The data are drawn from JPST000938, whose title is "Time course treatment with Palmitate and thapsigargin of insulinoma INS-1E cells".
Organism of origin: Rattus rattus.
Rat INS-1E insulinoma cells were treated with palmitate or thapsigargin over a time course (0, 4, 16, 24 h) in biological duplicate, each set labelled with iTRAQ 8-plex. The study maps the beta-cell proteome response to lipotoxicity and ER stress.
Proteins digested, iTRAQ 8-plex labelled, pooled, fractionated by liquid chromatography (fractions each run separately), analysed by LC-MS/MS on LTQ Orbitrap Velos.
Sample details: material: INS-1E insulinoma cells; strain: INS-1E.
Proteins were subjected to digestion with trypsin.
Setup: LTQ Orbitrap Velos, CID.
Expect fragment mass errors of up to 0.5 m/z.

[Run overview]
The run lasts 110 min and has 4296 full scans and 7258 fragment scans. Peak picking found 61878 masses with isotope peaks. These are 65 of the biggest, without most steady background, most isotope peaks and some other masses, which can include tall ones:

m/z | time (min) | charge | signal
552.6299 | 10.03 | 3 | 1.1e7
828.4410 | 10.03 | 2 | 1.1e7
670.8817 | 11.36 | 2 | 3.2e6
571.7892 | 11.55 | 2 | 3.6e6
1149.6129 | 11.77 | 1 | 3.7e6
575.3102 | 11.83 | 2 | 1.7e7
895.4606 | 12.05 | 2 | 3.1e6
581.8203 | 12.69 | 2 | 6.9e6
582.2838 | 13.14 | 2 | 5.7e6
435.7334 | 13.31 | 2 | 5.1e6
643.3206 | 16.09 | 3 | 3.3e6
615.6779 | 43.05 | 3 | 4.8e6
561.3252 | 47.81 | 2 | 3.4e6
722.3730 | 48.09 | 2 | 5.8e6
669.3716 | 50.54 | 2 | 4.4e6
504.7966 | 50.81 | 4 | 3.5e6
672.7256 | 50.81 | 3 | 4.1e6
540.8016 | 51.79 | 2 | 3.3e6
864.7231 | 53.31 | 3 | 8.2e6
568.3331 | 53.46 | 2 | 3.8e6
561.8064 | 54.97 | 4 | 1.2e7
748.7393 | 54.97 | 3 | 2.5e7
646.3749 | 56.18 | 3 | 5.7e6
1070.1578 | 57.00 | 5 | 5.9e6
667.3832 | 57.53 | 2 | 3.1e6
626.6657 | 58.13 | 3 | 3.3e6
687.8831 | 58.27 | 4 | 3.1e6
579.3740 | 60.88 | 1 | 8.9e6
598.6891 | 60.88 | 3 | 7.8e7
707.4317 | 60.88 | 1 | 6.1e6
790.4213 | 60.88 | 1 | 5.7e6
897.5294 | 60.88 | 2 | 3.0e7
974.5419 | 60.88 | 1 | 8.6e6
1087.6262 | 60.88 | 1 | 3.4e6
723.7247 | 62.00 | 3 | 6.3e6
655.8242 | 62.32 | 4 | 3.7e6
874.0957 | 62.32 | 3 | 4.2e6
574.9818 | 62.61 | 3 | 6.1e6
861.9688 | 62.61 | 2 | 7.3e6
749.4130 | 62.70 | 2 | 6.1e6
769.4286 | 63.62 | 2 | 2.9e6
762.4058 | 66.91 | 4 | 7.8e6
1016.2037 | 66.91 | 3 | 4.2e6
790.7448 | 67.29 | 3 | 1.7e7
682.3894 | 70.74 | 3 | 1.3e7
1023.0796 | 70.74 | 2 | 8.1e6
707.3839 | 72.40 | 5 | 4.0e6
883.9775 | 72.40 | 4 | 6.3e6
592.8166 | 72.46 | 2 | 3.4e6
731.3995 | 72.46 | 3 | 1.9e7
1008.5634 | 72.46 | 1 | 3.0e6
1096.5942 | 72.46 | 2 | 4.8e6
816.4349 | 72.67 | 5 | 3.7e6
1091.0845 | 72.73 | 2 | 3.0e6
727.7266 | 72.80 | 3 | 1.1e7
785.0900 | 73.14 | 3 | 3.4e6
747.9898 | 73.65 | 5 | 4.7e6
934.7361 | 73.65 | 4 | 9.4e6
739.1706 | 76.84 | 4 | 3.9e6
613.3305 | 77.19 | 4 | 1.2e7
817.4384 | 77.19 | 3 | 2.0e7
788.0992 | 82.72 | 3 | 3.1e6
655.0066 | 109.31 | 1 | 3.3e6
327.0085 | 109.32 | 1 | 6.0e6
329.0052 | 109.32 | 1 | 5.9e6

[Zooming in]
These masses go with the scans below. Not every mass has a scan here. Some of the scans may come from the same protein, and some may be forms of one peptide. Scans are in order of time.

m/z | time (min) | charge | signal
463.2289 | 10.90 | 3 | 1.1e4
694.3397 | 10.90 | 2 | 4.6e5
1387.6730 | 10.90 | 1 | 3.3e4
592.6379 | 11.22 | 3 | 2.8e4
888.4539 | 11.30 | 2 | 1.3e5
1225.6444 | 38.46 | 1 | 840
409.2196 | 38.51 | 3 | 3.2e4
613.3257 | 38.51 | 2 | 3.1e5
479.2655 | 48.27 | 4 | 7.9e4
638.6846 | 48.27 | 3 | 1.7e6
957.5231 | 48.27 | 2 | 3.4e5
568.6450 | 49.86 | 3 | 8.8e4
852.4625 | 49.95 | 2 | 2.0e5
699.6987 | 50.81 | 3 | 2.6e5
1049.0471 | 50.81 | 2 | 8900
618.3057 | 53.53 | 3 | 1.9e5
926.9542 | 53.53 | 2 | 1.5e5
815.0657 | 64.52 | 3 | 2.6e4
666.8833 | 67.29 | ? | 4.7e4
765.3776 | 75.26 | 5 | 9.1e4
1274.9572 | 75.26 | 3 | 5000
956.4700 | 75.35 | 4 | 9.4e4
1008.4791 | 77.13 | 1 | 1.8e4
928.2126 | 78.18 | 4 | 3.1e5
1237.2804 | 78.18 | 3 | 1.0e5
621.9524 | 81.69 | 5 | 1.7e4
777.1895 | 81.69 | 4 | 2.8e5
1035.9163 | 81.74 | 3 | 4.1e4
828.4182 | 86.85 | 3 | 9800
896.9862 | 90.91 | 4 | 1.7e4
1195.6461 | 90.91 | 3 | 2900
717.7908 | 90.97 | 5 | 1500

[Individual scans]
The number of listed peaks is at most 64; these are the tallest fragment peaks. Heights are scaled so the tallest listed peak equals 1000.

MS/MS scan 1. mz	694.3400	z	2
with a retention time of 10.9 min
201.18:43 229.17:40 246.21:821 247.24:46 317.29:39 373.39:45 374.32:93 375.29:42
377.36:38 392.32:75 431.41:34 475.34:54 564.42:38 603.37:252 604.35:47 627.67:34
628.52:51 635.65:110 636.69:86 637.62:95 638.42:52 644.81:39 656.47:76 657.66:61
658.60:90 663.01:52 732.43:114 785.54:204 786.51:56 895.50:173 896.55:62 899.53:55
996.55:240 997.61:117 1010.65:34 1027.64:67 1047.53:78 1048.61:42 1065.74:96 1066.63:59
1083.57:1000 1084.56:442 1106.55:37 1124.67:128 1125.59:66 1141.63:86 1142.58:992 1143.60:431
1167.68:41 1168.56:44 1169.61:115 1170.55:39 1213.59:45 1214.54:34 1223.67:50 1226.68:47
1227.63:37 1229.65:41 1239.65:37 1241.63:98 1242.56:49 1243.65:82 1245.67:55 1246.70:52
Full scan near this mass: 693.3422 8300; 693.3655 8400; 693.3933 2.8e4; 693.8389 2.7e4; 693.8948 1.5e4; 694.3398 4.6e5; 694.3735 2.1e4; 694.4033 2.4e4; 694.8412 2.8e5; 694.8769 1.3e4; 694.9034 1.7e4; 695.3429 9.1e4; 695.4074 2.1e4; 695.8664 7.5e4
Peak labels:
246.21  y2 +AR
603.37  y5 +NQD
732.43  y6 +E
895.50  y7 +Y
996.55  y8 +T
392.32  b1 +[iTRAQ8plex]-S
656.47  b3 +TY
785.54  b4 +E
899.53  b5 +N
1027.64  b6 +Q
1142.58  b7 +D
1213.59  b8 +A
229.17  y2-17
475.34  b2-18
1010.65  b6-17
1124.67  b7-18
628.52  a3
604.35  y5 13C
786.51  b4 13C
896.55  y7 13C
997.61  y8 13C
1143.60  b7 13C
1214.54  b8 13C
Call: [iTRAQ8plex]-STYENQDAR - very strong, 99%
Source protein: Small ribosomal subunit protein mS39 (Ptcd3, A0A8I6ANU2, Rattus norvegicus)

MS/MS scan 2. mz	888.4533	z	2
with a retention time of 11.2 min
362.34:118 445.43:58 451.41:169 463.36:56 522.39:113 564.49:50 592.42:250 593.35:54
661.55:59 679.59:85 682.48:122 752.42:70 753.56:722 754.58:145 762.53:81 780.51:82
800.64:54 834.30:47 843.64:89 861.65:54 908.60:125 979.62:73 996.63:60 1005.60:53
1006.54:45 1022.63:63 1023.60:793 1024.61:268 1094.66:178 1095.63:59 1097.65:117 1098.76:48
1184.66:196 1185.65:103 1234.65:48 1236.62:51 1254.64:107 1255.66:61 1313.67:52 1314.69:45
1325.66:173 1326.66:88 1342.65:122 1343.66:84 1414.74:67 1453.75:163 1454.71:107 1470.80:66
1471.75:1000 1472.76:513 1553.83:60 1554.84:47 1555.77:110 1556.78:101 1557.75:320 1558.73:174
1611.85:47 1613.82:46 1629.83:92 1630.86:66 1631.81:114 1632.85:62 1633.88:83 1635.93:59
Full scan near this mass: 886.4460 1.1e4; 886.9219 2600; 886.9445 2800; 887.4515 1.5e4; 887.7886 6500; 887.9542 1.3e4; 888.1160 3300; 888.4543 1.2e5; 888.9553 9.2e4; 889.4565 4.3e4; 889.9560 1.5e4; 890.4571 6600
Peak labels:
451.41  y1 +K[iTRAQ8plex]
522.39  y2 +A
682.48  y3 +C[Carbamidomethyl]
753.56  y4 +A
996.63  y6 +QD
1097.65  y7 +T
1184.66  y8 +S
1313.67  y9 +E
1414.74  y10 +T
362.34  b1 +[iTRAQ8plex]-G
463.36  b2 +T
592.42  b3 +E
679.59  b4 +S
780.51  b5 +T
908.60  b6 +Q
1023.60  b7 +D
1094.66  b8 +A
1254.64  b9 +C[Carbamidomethyl]
1325.66  b10 +A
979.62  y6-17
445.43  b2-18
661.55  b4-18
762.53  b5-18
1005.60  b7-18
1236.62  b9-18
564.49  a3
752.42  a5
593.35  b3 13C
754.58  y4 13C
1024.61  b7 13C
1095.63  b8 13C
1098.76  y7 13C
1185.65  y8 13C
1255.66  b9 13C
1314.69  y9 13C
1326.66  b10 13C
Call: [iTRAQ8plex]-GTESTQDAC[Carbamidomethyl]AK[iTRAQ8plex] - very strong, 99%
Source protein: Ankyrin repeat and sterile alpha motif domain-containing protein 1B (Anks1b, P0C6S7, Rattus norvegicus)

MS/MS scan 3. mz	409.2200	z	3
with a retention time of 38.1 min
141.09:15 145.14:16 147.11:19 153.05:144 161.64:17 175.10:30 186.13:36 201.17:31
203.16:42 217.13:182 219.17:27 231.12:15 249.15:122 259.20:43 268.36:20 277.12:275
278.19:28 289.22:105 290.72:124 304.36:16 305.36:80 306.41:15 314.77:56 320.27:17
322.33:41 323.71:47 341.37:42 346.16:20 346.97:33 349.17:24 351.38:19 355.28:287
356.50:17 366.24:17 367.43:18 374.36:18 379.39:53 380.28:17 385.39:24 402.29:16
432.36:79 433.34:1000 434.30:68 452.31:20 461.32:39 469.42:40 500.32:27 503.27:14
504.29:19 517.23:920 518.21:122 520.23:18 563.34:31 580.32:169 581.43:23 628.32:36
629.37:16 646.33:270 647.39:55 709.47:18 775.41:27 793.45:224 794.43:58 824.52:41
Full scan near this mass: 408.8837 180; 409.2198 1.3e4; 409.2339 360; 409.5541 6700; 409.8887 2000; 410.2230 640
Peak labels:
175.10  y1 +R
289.22  y2 +N
517.23  y4 +DL
259.20  y4^2
646.33  y5 +E
323.71  y5^2
793.45  y6 +F
433.34  b1 +[iTRAQ8plex]-Q
217.13  b1^2
580.32  b2 +F
290.72  b2^2
355.28  b3^2 +E
824.52  b4 +D
469.42  b5^2 +L
500.32  y4-17
628.32  y5-18
775.41  y6-18
563.34  b2-17
434.30  b1 13C
518.21  y4 13C
581.43  b2 13C
629.37  y5-18 13C
647.39  y5 13C
794.43  y6 13C
Call: [iTRAQ8plex]-QFEDLNR - very strong, 99%
Source protein: Guanine nucleotide-binding protein G(i) subunit alpha-3 (Gnai3, P08753, Rattus norvegicus) (or a close relative)

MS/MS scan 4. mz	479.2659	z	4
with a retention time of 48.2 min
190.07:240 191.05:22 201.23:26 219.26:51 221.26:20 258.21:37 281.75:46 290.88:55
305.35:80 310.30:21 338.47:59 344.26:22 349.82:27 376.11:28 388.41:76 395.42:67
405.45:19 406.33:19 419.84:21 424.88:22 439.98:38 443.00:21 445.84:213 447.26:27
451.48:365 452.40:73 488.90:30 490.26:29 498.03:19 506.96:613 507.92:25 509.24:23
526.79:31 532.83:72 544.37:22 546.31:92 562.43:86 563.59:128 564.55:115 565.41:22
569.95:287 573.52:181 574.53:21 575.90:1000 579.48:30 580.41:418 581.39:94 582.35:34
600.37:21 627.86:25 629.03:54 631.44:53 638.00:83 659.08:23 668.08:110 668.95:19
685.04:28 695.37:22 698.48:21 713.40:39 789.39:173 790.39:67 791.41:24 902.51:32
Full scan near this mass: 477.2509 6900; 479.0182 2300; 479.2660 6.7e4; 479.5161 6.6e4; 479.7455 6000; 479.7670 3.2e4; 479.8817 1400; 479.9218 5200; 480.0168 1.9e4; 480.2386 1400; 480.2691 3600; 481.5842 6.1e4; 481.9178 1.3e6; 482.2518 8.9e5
Peak labels:
451.48  y1 +K[iTRAQ8plex]
580.41  y2 +E
506.96  y3^2 +K[iTRAQ8plex]
563.59  y4^2 +L
685.04  y6^2 +NE
575.90  y9^3 +EQV
190.07  b1 +[Acetyl]-M[Oxidation]
447.26  b3 +EQ
546.31  b4 +V
789.39  b6 +NE
902.51  b7 +L
668.08  b8^2 +K[iTRAQ8plex]
562.43  y2-18
452.40  y1 13C
581.39  y2 13C
790.39  b6 13C
Call: [Acetyl]-M[Oxidation]EQVNELK[iTRAQ8plex]EK[iTRAQ8plex] - very strong, 99%
Source protein: Stress-induced-phosphoprotein 1 (Stip1, O35814, Rattus norvegicus)

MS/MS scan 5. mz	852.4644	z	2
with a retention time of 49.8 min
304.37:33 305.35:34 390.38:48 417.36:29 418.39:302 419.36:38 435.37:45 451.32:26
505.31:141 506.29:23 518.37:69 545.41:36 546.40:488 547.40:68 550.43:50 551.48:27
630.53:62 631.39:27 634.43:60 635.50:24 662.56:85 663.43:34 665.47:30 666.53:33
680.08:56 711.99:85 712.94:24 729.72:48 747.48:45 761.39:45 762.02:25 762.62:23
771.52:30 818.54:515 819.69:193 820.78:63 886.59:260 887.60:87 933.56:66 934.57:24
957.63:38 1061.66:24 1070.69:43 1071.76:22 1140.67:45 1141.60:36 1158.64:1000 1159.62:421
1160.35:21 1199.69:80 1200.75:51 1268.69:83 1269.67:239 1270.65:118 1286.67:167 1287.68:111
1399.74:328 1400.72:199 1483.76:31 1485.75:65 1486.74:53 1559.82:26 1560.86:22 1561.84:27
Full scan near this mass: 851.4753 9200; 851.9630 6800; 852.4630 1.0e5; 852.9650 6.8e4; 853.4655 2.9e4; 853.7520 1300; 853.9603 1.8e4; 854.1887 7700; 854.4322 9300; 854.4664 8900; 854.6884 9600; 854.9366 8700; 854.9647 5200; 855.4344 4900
Peak labels:
505.31  y4
634.43  y5 +E
747.48  y6 +L
818.54  y7 +A
933.56  y8 +D
1061.66  y9 +Q
1158.64  y10 +P
1286.67  y11 +Q
418.39  b1 +[iTRAQ8plex]-L
546.40  b2 +Q
771.52  b4 +PQ
886.59  b5 +D
957.63  b6 +A
1070.69  b7 +L
1199.69  b8 +E
1140.67  y10-18
1268.69  y11-18
1269.67  y11-17
390.38  a1
518.37  a2
419.36  b1 13C
506.29  y4 13C
547.40  b2 13C
635.50  y5 13C
819.69  y7 13C
887.60  b5 13C
934.57  y8 13C
1071.76  b7 13C
1159.62  y10 13C
1200.75  b8 13C
1270.65  y11-17 13C
1287.68  y11 13C
Call: [iTRAQ8plex]-LQPQDALETQTR - very strong, 99%
Source protein: mRNA cap guanine-N(7) methyltransferase (Rnmt, Q5U2U7, Rattus norvegicus)

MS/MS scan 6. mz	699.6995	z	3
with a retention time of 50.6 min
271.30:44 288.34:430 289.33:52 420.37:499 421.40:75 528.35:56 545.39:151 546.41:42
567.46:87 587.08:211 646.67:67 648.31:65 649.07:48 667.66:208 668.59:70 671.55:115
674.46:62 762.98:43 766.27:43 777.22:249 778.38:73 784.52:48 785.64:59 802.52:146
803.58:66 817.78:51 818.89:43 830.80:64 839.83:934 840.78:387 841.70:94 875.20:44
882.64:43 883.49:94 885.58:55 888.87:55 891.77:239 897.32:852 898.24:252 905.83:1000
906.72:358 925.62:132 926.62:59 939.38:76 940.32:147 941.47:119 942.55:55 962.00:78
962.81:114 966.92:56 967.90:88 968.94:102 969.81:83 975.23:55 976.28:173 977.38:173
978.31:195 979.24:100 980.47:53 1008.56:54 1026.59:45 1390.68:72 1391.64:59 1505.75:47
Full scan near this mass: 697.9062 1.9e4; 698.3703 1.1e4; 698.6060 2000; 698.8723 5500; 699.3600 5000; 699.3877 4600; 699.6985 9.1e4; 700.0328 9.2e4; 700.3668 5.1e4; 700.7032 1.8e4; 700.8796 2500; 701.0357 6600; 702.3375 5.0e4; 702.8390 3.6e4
Peak labels:
288.34  y2 +LR
545.39  y4 +QE
674.46  y5 +E
802.52  y6 +Q
587.08  y9^2 +TIR
766.27  y12^2 +QTE
839.83  y13^2 +F
420.37  b1 +[iTRAQ8plex]-D
567.46  b2 +F
925.62  b5 +QTE
1026.59  b6 +T
777.22  b10^2
905.83  b12^2 +QE
962.00  b13^2 +L
271.30  y2-17
528.35  y4-17
784.52  y6-18
1008.56  b6-18
421.40  b1 13C
546.41  y4 13C
803.58  y6 13C
926.62  b5 13C
Call: [iTRAQ8plex]-DFQTETIRQEQELR - very strong, 99%
Source protein: UBX domain-containing protein 7 (Ubxn7, A6IRS3, Rattus norvegicus)

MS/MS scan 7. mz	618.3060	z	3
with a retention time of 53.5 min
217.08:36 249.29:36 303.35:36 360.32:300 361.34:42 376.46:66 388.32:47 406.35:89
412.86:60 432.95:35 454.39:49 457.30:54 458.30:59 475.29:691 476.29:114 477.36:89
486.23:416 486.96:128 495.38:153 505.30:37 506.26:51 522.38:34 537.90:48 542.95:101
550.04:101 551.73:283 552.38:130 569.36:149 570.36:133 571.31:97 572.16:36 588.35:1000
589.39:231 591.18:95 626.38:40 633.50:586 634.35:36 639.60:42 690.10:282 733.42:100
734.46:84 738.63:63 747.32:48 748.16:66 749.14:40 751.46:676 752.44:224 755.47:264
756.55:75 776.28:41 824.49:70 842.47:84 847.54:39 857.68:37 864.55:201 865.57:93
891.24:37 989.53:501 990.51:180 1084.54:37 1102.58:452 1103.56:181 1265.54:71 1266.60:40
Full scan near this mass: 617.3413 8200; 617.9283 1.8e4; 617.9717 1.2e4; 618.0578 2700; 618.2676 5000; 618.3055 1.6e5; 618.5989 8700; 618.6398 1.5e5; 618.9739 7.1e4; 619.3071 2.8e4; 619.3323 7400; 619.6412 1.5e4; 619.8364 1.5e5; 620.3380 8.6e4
Peak labels:
303.35  y2 +QR
360.32  y3 +G
475.29  y4 +D
588.35  y5 +L
751.46  y6 +Y
376.46  y6^2
864.55  y7 +L
432.95  y7^2
506.26  y8^2 +M[Oxidation]
550.04  y9^2 +S
406.35  b1 +[iTRAQ8plex]-T
569.36  b2 +Y
626.38  b3 +G
755.47  b4 +E
842.47  b5 +S
989.53  b6 +M[Oxidation]
495.38  b6^2
1102.58  b7 +L
551.73  b7^2
1265.54  b8 +Y
633.50  b8^2
690.10  b9^2 +L
457.30  y4-18
458.30  y4-17
733.42  y6-18
847.54  y7-17
824.49  b5-18
486.23  b6-18^2
1084.54  b7-18
542.95  b7-18^2
361.34  y3 13C
476.29  y4 13C
589.39  y5 13C
752.44  y6 13C
756.55  b4 13C
865.57  y7 13C
990.51  b6 13C
1103.56  b7 13C
Call: [iTRAQ8plex]-TYGESM[Oxidation]LYLDGQR - very strong, 99%
Source protein: Acyl-CoA thioesterase 9 (Acot9, F7ETS0, Rattus norvegicus)

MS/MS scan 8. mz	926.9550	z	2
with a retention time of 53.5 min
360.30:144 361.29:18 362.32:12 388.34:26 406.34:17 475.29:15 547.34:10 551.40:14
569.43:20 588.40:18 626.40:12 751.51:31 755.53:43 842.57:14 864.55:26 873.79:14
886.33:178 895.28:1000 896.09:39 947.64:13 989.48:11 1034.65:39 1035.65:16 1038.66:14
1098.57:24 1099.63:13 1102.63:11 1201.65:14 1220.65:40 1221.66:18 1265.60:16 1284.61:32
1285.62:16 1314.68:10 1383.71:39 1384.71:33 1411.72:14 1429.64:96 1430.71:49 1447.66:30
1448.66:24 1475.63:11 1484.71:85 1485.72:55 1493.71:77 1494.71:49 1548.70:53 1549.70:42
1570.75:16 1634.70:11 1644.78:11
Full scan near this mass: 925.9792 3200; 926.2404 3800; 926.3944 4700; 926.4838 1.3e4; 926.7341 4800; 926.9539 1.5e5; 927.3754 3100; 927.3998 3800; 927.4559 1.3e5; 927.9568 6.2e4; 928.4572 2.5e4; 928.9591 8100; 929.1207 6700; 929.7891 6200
Same neutral mass as scan 7, at another charge and at about the same time. The peaks in common include scan 7's b2, b4, b7, y3, y5, y6 and y7.
Peak labels:
360.30  y3 +GQR
588.40  y5 +LD
751.51  y6 +Y
864.55  y7 +L
1098.57  y9 +SM[Oxidation]
1284.61  y11 +GE
1447.66  y12 +Y
569.43  b2 +[iTRAQ8plex]-TY
755.53  b4 +GE
1102.63  b7 +SM[Oxidation]L
1493.71  b10 +YLD
1429.64  y12-18
361.29  y3 13C
1099.63  y9 13C
1285.62  y11 13C
1448.66  y12 13C
1494.71  b10 13C
Call: [iTRAQ8plex]-TYGESM[Oxidation]LYLDGQR - very strong, 99%
Source protein: Acyl-CoA thioesterase 9 (Acot9, F7ETS0, Rattus norvegicus)

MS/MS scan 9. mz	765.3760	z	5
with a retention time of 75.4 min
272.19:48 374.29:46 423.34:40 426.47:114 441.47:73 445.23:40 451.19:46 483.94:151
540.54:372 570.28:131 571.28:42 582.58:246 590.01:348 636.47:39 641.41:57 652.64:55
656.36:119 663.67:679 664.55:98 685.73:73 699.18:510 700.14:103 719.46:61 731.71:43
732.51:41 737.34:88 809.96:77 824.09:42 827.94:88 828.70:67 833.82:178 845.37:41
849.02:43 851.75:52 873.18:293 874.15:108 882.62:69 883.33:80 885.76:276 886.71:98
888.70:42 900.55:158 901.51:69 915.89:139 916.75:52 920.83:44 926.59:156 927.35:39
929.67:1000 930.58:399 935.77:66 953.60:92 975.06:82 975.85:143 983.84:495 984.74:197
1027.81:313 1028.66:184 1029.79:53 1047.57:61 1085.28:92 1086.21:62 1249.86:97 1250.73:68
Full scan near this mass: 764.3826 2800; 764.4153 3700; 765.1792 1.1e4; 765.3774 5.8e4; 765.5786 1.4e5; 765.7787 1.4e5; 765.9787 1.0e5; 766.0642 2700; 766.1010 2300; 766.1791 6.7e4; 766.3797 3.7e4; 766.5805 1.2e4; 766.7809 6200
Peak labels:
272.19  y2 +PR
426.47  y4^2 +FK[iTRAQ8plex]
483.94  y5^2 +D
540.54  y6^2 +I
590.01  y7^2 +V
663.67  y8^2 +F
699.18  y9^2 +A
827.94  y11^2 +EE
885.76  y12^2 +D
983.84  y14^2 +PV
656.36  y14^3
636.47  b3 +[iTRAQ8plex]-ESD
737.34  b4 +T
900.55  b5 +Y
1047.57  b6 +F
929.67  b12^2
1027.81  b14^2 +PV
1085.28  b15^2 +D
1249.86  b18^2 +EEA
719.46  b4-18
873.18  b11^2 or y19^3
901.51  b5 13C
Call: [iTRAQ8plex]-ESDTYFC[Carbamidomethyl]M[Oxidation]SM[Oxidation]RLPVDEEAFVIDFK[iTRAQ8plex]PR - very strong, 99%
Source protein: Peptidylglycine alpha-amidating monooxygenase (Pam, P14925, Rattus norvegicus)

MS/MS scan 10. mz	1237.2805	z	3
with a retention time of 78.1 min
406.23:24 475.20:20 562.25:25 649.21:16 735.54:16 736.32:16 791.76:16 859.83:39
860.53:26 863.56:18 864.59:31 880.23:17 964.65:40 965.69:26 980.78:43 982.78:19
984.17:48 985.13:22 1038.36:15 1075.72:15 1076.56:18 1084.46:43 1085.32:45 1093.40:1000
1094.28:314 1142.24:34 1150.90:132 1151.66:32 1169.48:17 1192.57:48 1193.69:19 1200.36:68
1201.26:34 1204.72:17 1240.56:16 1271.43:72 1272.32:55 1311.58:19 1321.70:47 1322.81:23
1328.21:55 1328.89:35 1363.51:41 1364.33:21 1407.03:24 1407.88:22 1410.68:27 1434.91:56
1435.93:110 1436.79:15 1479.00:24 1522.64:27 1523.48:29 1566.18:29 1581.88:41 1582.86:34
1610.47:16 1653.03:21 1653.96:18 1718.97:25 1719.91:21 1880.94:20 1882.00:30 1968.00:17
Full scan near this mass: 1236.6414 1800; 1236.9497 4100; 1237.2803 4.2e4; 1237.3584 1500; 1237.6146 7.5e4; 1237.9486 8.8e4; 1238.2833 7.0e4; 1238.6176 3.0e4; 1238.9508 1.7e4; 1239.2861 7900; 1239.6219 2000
Peak labels:
863.56  y4
964.65  y5 +T
1192.57  y7 +VE
1321.70  y8 +E
1434.91  y9 +I
1581.88  y10 +F
1718.97  y11 +H
1150.90  y16^2
1200.36  y17^2 +V
1271.43  y19^2 +AA
1363.51  y21^2 +AL
1407.03  y22^2 +S
1653.03  y28^2
406.23  b3 +[Acetyl]-M[Oxidation]ES
1169.48  b12
1240.56  b13 +A
1311.58  b14 +A
1410.68  b15 +V
475.20  b4-18
562.25  b5-18
1093.40  y15^2 or y6
965.69  y5 13C
1193.69  y7 13C
1322.81  y8 13C
1582.86  y10 13C
1719.91  y11 13C
Call: [Acetyl]-M[Oxidation]ESSSSSSGSALAAVDPQLQHFIEVETQK[iTRAQ8plex]QR - very strong, 99%
Source protein: Mitochondrial import inner membrane translocase subunit Tim8 A (Timm8a, Q9WVA1, Rattus norvegicus)

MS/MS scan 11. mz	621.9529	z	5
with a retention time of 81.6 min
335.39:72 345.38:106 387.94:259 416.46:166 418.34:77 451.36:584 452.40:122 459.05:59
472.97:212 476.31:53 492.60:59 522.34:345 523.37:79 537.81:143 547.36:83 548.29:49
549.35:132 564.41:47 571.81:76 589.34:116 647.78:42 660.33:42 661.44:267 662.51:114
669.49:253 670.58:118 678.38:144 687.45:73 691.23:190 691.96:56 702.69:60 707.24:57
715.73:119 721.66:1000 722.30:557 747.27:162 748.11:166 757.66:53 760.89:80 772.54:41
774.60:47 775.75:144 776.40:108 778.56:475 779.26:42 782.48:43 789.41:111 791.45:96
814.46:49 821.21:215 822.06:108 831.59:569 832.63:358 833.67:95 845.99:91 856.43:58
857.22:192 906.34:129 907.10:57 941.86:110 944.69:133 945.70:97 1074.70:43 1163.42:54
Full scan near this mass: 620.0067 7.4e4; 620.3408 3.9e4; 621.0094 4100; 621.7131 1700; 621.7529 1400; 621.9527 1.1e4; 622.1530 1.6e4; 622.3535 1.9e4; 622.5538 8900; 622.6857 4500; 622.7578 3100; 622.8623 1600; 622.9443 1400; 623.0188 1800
Peak labels:
451.36  y1 +K[iTRAQ8plex]
522.34  y2 +A
669.49  y3 +F
335.39  y3^2
782.48  y4 +L
721.66  y15^3
778.56  y17^3 +GI
418.34  b1 +[iTRAQ8plex]-L
547.36  b2 +E
661.44  b3 +N
774.60  b4 +L
387.94  b4^2
831.59  b5 +G
416.46  b5^2
944.69  b6 +I
472.97  b6^2
906.34  b13^2
814.46  b5-17
452.40  y1 13C
523.37  y2 13C
662.51  b3 13C
670.58  y3 13C
832.63  b5 13C
945.70  b6 13C
Call: [iTRAQ8plex]-LENLGIPEEELLRQQQELFAK[iTRAQ8plex] - very strong, 99%
Source protein: Protein Dr1 (Dr1, Q5XI68, Rattus norvegicus)

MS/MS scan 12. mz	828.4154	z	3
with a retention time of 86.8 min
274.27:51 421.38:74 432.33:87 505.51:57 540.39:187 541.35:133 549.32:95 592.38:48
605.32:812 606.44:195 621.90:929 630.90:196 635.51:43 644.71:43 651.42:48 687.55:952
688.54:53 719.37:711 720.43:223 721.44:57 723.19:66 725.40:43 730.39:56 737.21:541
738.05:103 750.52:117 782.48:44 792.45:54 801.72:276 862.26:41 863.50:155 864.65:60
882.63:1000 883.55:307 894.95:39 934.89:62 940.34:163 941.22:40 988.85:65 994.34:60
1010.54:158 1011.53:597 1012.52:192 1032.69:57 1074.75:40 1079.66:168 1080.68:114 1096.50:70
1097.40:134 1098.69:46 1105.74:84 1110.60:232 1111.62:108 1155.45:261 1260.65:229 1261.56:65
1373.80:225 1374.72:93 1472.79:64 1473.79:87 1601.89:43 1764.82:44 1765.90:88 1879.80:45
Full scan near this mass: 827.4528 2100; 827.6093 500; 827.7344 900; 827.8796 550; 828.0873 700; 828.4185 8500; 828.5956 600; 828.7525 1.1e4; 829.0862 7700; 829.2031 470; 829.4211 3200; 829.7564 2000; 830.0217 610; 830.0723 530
Peak labels:
274.27  y2 +VR
421.38  y3 +M[Oxidation]
605.32  y5 +PS
719.37  y6 +N
882.63  y7 +Y
1011.53  y8 +E
1110.60  y9 +V
1473.79  y12 +SYL
635.51  b4
750.52  b5 +D
863.50  b6 +I
432.33  b6^2
1010.54  b7 +F
1097.40  b8 +S
549.32  b8^2
1260.65  b9 +Y
630.90  b9^2
1373.80  b10 +L
687.55  b10^2
1472.79  b11 +V
1601.89  b12 +E
801.72  b12^2
1764.82  b13 +Y
940.34  b14^2 +N
988.85  b15^2 +P
1105.74  b17^2 +SM[Oxidation]
1155.45  b18^2 +V
994.34  y8-17
1079.66  b8-18
621.90  b9-18^2
792.45  b12-18^2
1096.50  b17-18^2
737.21  b11^2 or y12^2
606.44  y5 13C
720.43  y6 13C
864.65  b6 13C
883.55  y7 13C
1012.52  y8 13C
1080.68  b8-18 13C
1111.62  y9 13C
1261.56  b9 13C
1374.72  b10 13C
Call: [iTRAQ8plex]-SAATDIFSYLVEYNPSM[Oxidation]VR - very strong, 99%
Source protein: SMEK homolog 1 (Ppp4r3a, A0A8I6AS21, Rattus norvegicus)

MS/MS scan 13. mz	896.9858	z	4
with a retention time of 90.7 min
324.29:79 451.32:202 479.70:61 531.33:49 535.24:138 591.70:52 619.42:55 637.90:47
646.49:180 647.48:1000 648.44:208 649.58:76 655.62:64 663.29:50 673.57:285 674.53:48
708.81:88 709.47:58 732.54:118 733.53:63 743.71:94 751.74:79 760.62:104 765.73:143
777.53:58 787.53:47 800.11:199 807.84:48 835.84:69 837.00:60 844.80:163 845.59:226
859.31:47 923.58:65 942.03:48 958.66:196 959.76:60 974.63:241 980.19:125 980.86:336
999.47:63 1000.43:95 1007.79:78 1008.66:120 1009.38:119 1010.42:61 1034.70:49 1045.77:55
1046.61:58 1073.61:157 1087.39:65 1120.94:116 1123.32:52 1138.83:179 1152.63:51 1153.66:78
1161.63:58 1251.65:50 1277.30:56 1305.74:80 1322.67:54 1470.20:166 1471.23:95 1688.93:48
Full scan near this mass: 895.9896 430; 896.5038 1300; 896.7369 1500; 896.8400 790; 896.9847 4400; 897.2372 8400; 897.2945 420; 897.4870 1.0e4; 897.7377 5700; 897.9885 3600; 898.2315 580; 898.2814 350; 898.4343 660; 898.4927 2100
Peak labels:
451.32  y1 +K[iTRAQ8plex]
647.48  y3 +PV
324.29  y3^2
760.62  y4 +L
1034.70  y6 +C[Carbamidomethyl]N
655.62  y8^2 +QM[Oxidation]
1120.94  y17^2
619.42  b3 +[iTRAQ8plex]-GEQ
732.54  b4 +I
845.59  b5 +L
958.66  b6 +L
1045.77  b7 +S
673.57  b10^2 +DNA
844.80  b14^2
1008.66  b17^2 +VQT
1138.83  b19^2 +FL
1470.20  b24^2
800.11  b13-18^2
648.44  y3 13C
733.53  b4 13C
959.76  b6 13C
Call: [iTRAQ8plex]-GEQILLSDNAASLAVQTFLQM[Oxidation]C[Carbamidomethyl]NLPVK[iTRAQ8plex] - very strong, 99%
Source protein: Metaxin 2 (Mtx2, A0A8I5ZX94, Rattus norvegicus)

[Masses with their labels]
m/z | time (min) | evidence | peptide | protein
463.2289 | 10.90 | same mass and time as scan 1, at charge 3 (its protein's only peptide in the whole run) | [iTRAQ8plex]-STYENQDAR | Ptcd3 (rests on one peptide)
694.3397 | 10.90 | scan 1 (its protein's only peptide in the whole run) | [iTRAQ8plex]-STYENQDAR | Ptcd3 (rests on one peptide)
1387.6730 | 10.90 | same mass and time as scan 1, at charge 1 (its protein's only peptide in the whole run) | [iTRAQ8plex]-STYENQDAR | Ptcd3 (rests on one peptide)
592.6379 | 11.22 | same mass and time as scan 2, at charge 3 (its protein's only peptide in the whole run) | [iTRAQ8plex]-GTESTQDAC[Carbamidomethyl]AK[iTRAQ8plex] | Anks1b (rests on one peptide)
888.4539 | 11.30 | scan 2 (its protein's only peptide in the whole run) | [iTRAQ8plex]-GTESTQDAC[Carbamidomethyl]AK[iTRAQ8plex] | Anks1b (rests on one peptide)
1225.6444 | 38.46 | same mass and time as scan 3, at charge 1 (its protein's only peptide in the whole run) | [iTRAQ8plex]-QFEDLNR | Gnai3 (or a close relative) (rests on one peptide)
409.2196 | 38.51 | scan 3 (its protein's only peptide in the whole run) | [iTRAQ8plex]-QFEDLNR | Gnai3 (or a close relative) (rests on one peptide)
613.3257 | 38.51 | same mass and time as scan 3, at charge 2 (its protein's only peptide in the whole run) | [iTRAQ8plex]-QFEDLNR | Gnai3 (or a close relative) (rests on one peptide)
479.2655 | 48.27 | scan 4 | [Acetyl]-M[Oxidation]EQVNELK[iTRAQ8plex]EK[iTRAQ8plex] | Stip1
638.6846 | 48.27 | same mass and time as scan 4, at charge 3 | [Acetyl]-M[Oxidation]EQVNELK[iTRAQ8plex]EK[iTRAQ8plex] | Stip1
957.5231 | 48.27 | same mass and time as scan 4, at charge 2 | [Acetyl]-M[Oxidation]EQVNELK[iTRAQ8plex]EK[iTRAQ8plex] | Stip1
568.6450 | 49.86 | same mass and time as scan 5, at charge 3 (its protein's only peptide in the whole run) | [iTRAQ8plex]-LQPQDALETQTR | Rnmt (rests on one peptide)
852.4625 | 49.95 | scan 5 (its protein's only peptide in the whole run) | [iTRAQ8plex]-LQPQDALETQTR | Rnmt (rests on one peptide)
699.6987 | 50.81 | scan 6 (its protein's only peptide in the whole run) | [iTRAQ8plex]-DFQTETIRQEQELR | Ubxn7 (rests on one peptide)
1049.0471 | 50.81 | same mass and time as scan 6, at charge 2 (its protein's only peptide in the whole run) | [iTRAQ8plex]-DFQTETIRQEQELR | Ubxn7 (rests on one peptide)
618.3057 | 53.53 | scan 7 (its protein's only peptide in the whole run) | [iTRAQ8plex]-TYGESM[Oxidation]LYLDGQR | Acot9 (rests on one peptide)
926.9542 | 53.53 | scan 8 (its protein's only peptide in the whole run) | [iTRAQ8plex]-TYGESM[Oxidation]LYLDGQR | Acot9 (rests on one peptide)
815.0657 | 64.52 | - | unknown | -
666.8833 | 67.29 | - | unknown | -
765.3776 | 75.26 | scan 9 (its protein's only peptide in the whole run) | [iTRAQ8plex]-ESDTYFC[Carbamidomethyl]M[Oxidation]SM[Oxidation]RLPVDEEAFVIDFK[iTRAQ8plex]PR | Pam (rests on one peptide)
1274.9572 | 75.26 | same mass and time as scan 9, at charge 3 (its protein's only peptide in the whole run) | [iTRAQ8plex]-ESDTYFC[Carbamidomethyl]M[Oxidation]SM[Oxidation]RLPVDEEAFVIDFK[iTRAQ8plex]PR | Pam (rests on one peptide)
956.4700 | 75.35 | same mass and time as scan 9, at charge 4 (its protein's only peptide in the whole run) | [iTRAQ8plex]-ESDTYFC[Carbamidomethyl]M[Oxidation]SM[Oxidation]RLPVDEEAFVIDFK[iTRAQ8plex]PR | Pam (rests on one peptide)
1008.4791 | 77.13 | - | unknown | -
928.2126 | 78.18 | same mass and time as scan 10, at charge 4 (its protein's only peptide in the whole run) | [Acetyl]-M[Oxidation]ESSSSSSGSALAAVDPQLQHFIEVETQK[iTRAQ8plex]QR | Timm8a (rests on one peptide)
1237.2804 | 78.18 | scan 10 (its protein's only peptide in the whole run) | [Acetyl]-M[Oxidation]ESSSSSSGSALAAVDPQLQHFIEVETQK[iTRAQ8plex]QR | Timm8a (rests on one peptide)
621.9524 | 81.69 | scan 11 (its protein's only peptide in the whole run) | [iTRAQ8plex]-LENLGIPEEELLRQQQELFAK[iTRAQ8plex] | Dr1 (rests on one peptide)
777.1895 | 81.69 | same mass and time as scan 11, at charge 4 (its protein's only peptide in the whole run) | [iTRAQ8plex]-LENLGIPEEELLRQQQELFAK[iTRAQ8plex] | Dr1 (rests on one peptide)
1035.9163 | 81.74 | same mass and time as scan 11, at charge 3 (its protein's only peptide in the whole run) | [iTRAQ8plex]-LENLGIPEEELLRQQQELFAK[iTRAQ8plex] | Dr1 (rests on one peptide)
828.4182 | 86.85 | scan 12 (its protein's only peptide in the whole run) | [iTRAQ8plex]-SAATDIFSYLVEYNPSM[Oxidation]VR | Ppp4r3a (rests on one peptide)
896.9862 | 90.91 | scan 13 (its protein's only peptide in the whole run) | [iTRAQ8plex]-GEQILLSDNAASLAVQTFLQM[Oxidation]C[Carbamidomethyl]NLPVK[iTRAQ8plex] | Mtx2 (rests on one peptide)
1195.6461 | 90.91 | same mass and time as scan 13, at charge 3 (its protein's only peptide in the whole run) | [iTRAQ8plex]-GEQILLSDNAASLAVQTFLQM[Oxidation]C[Carbamidomethyl]NLPVK[iTRAQ8plex] | Mtx2 (rests on one peptide)
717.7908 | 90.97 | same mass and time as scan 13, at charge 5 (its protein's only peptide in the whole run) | [iTRAQ8plex]-GEQILLSDNAASLAVQTFLQM[Oxidation]C[Carbamidomethyl]NLPVK[iTRAQ8plex] | Mtx2 (rests on one peptide)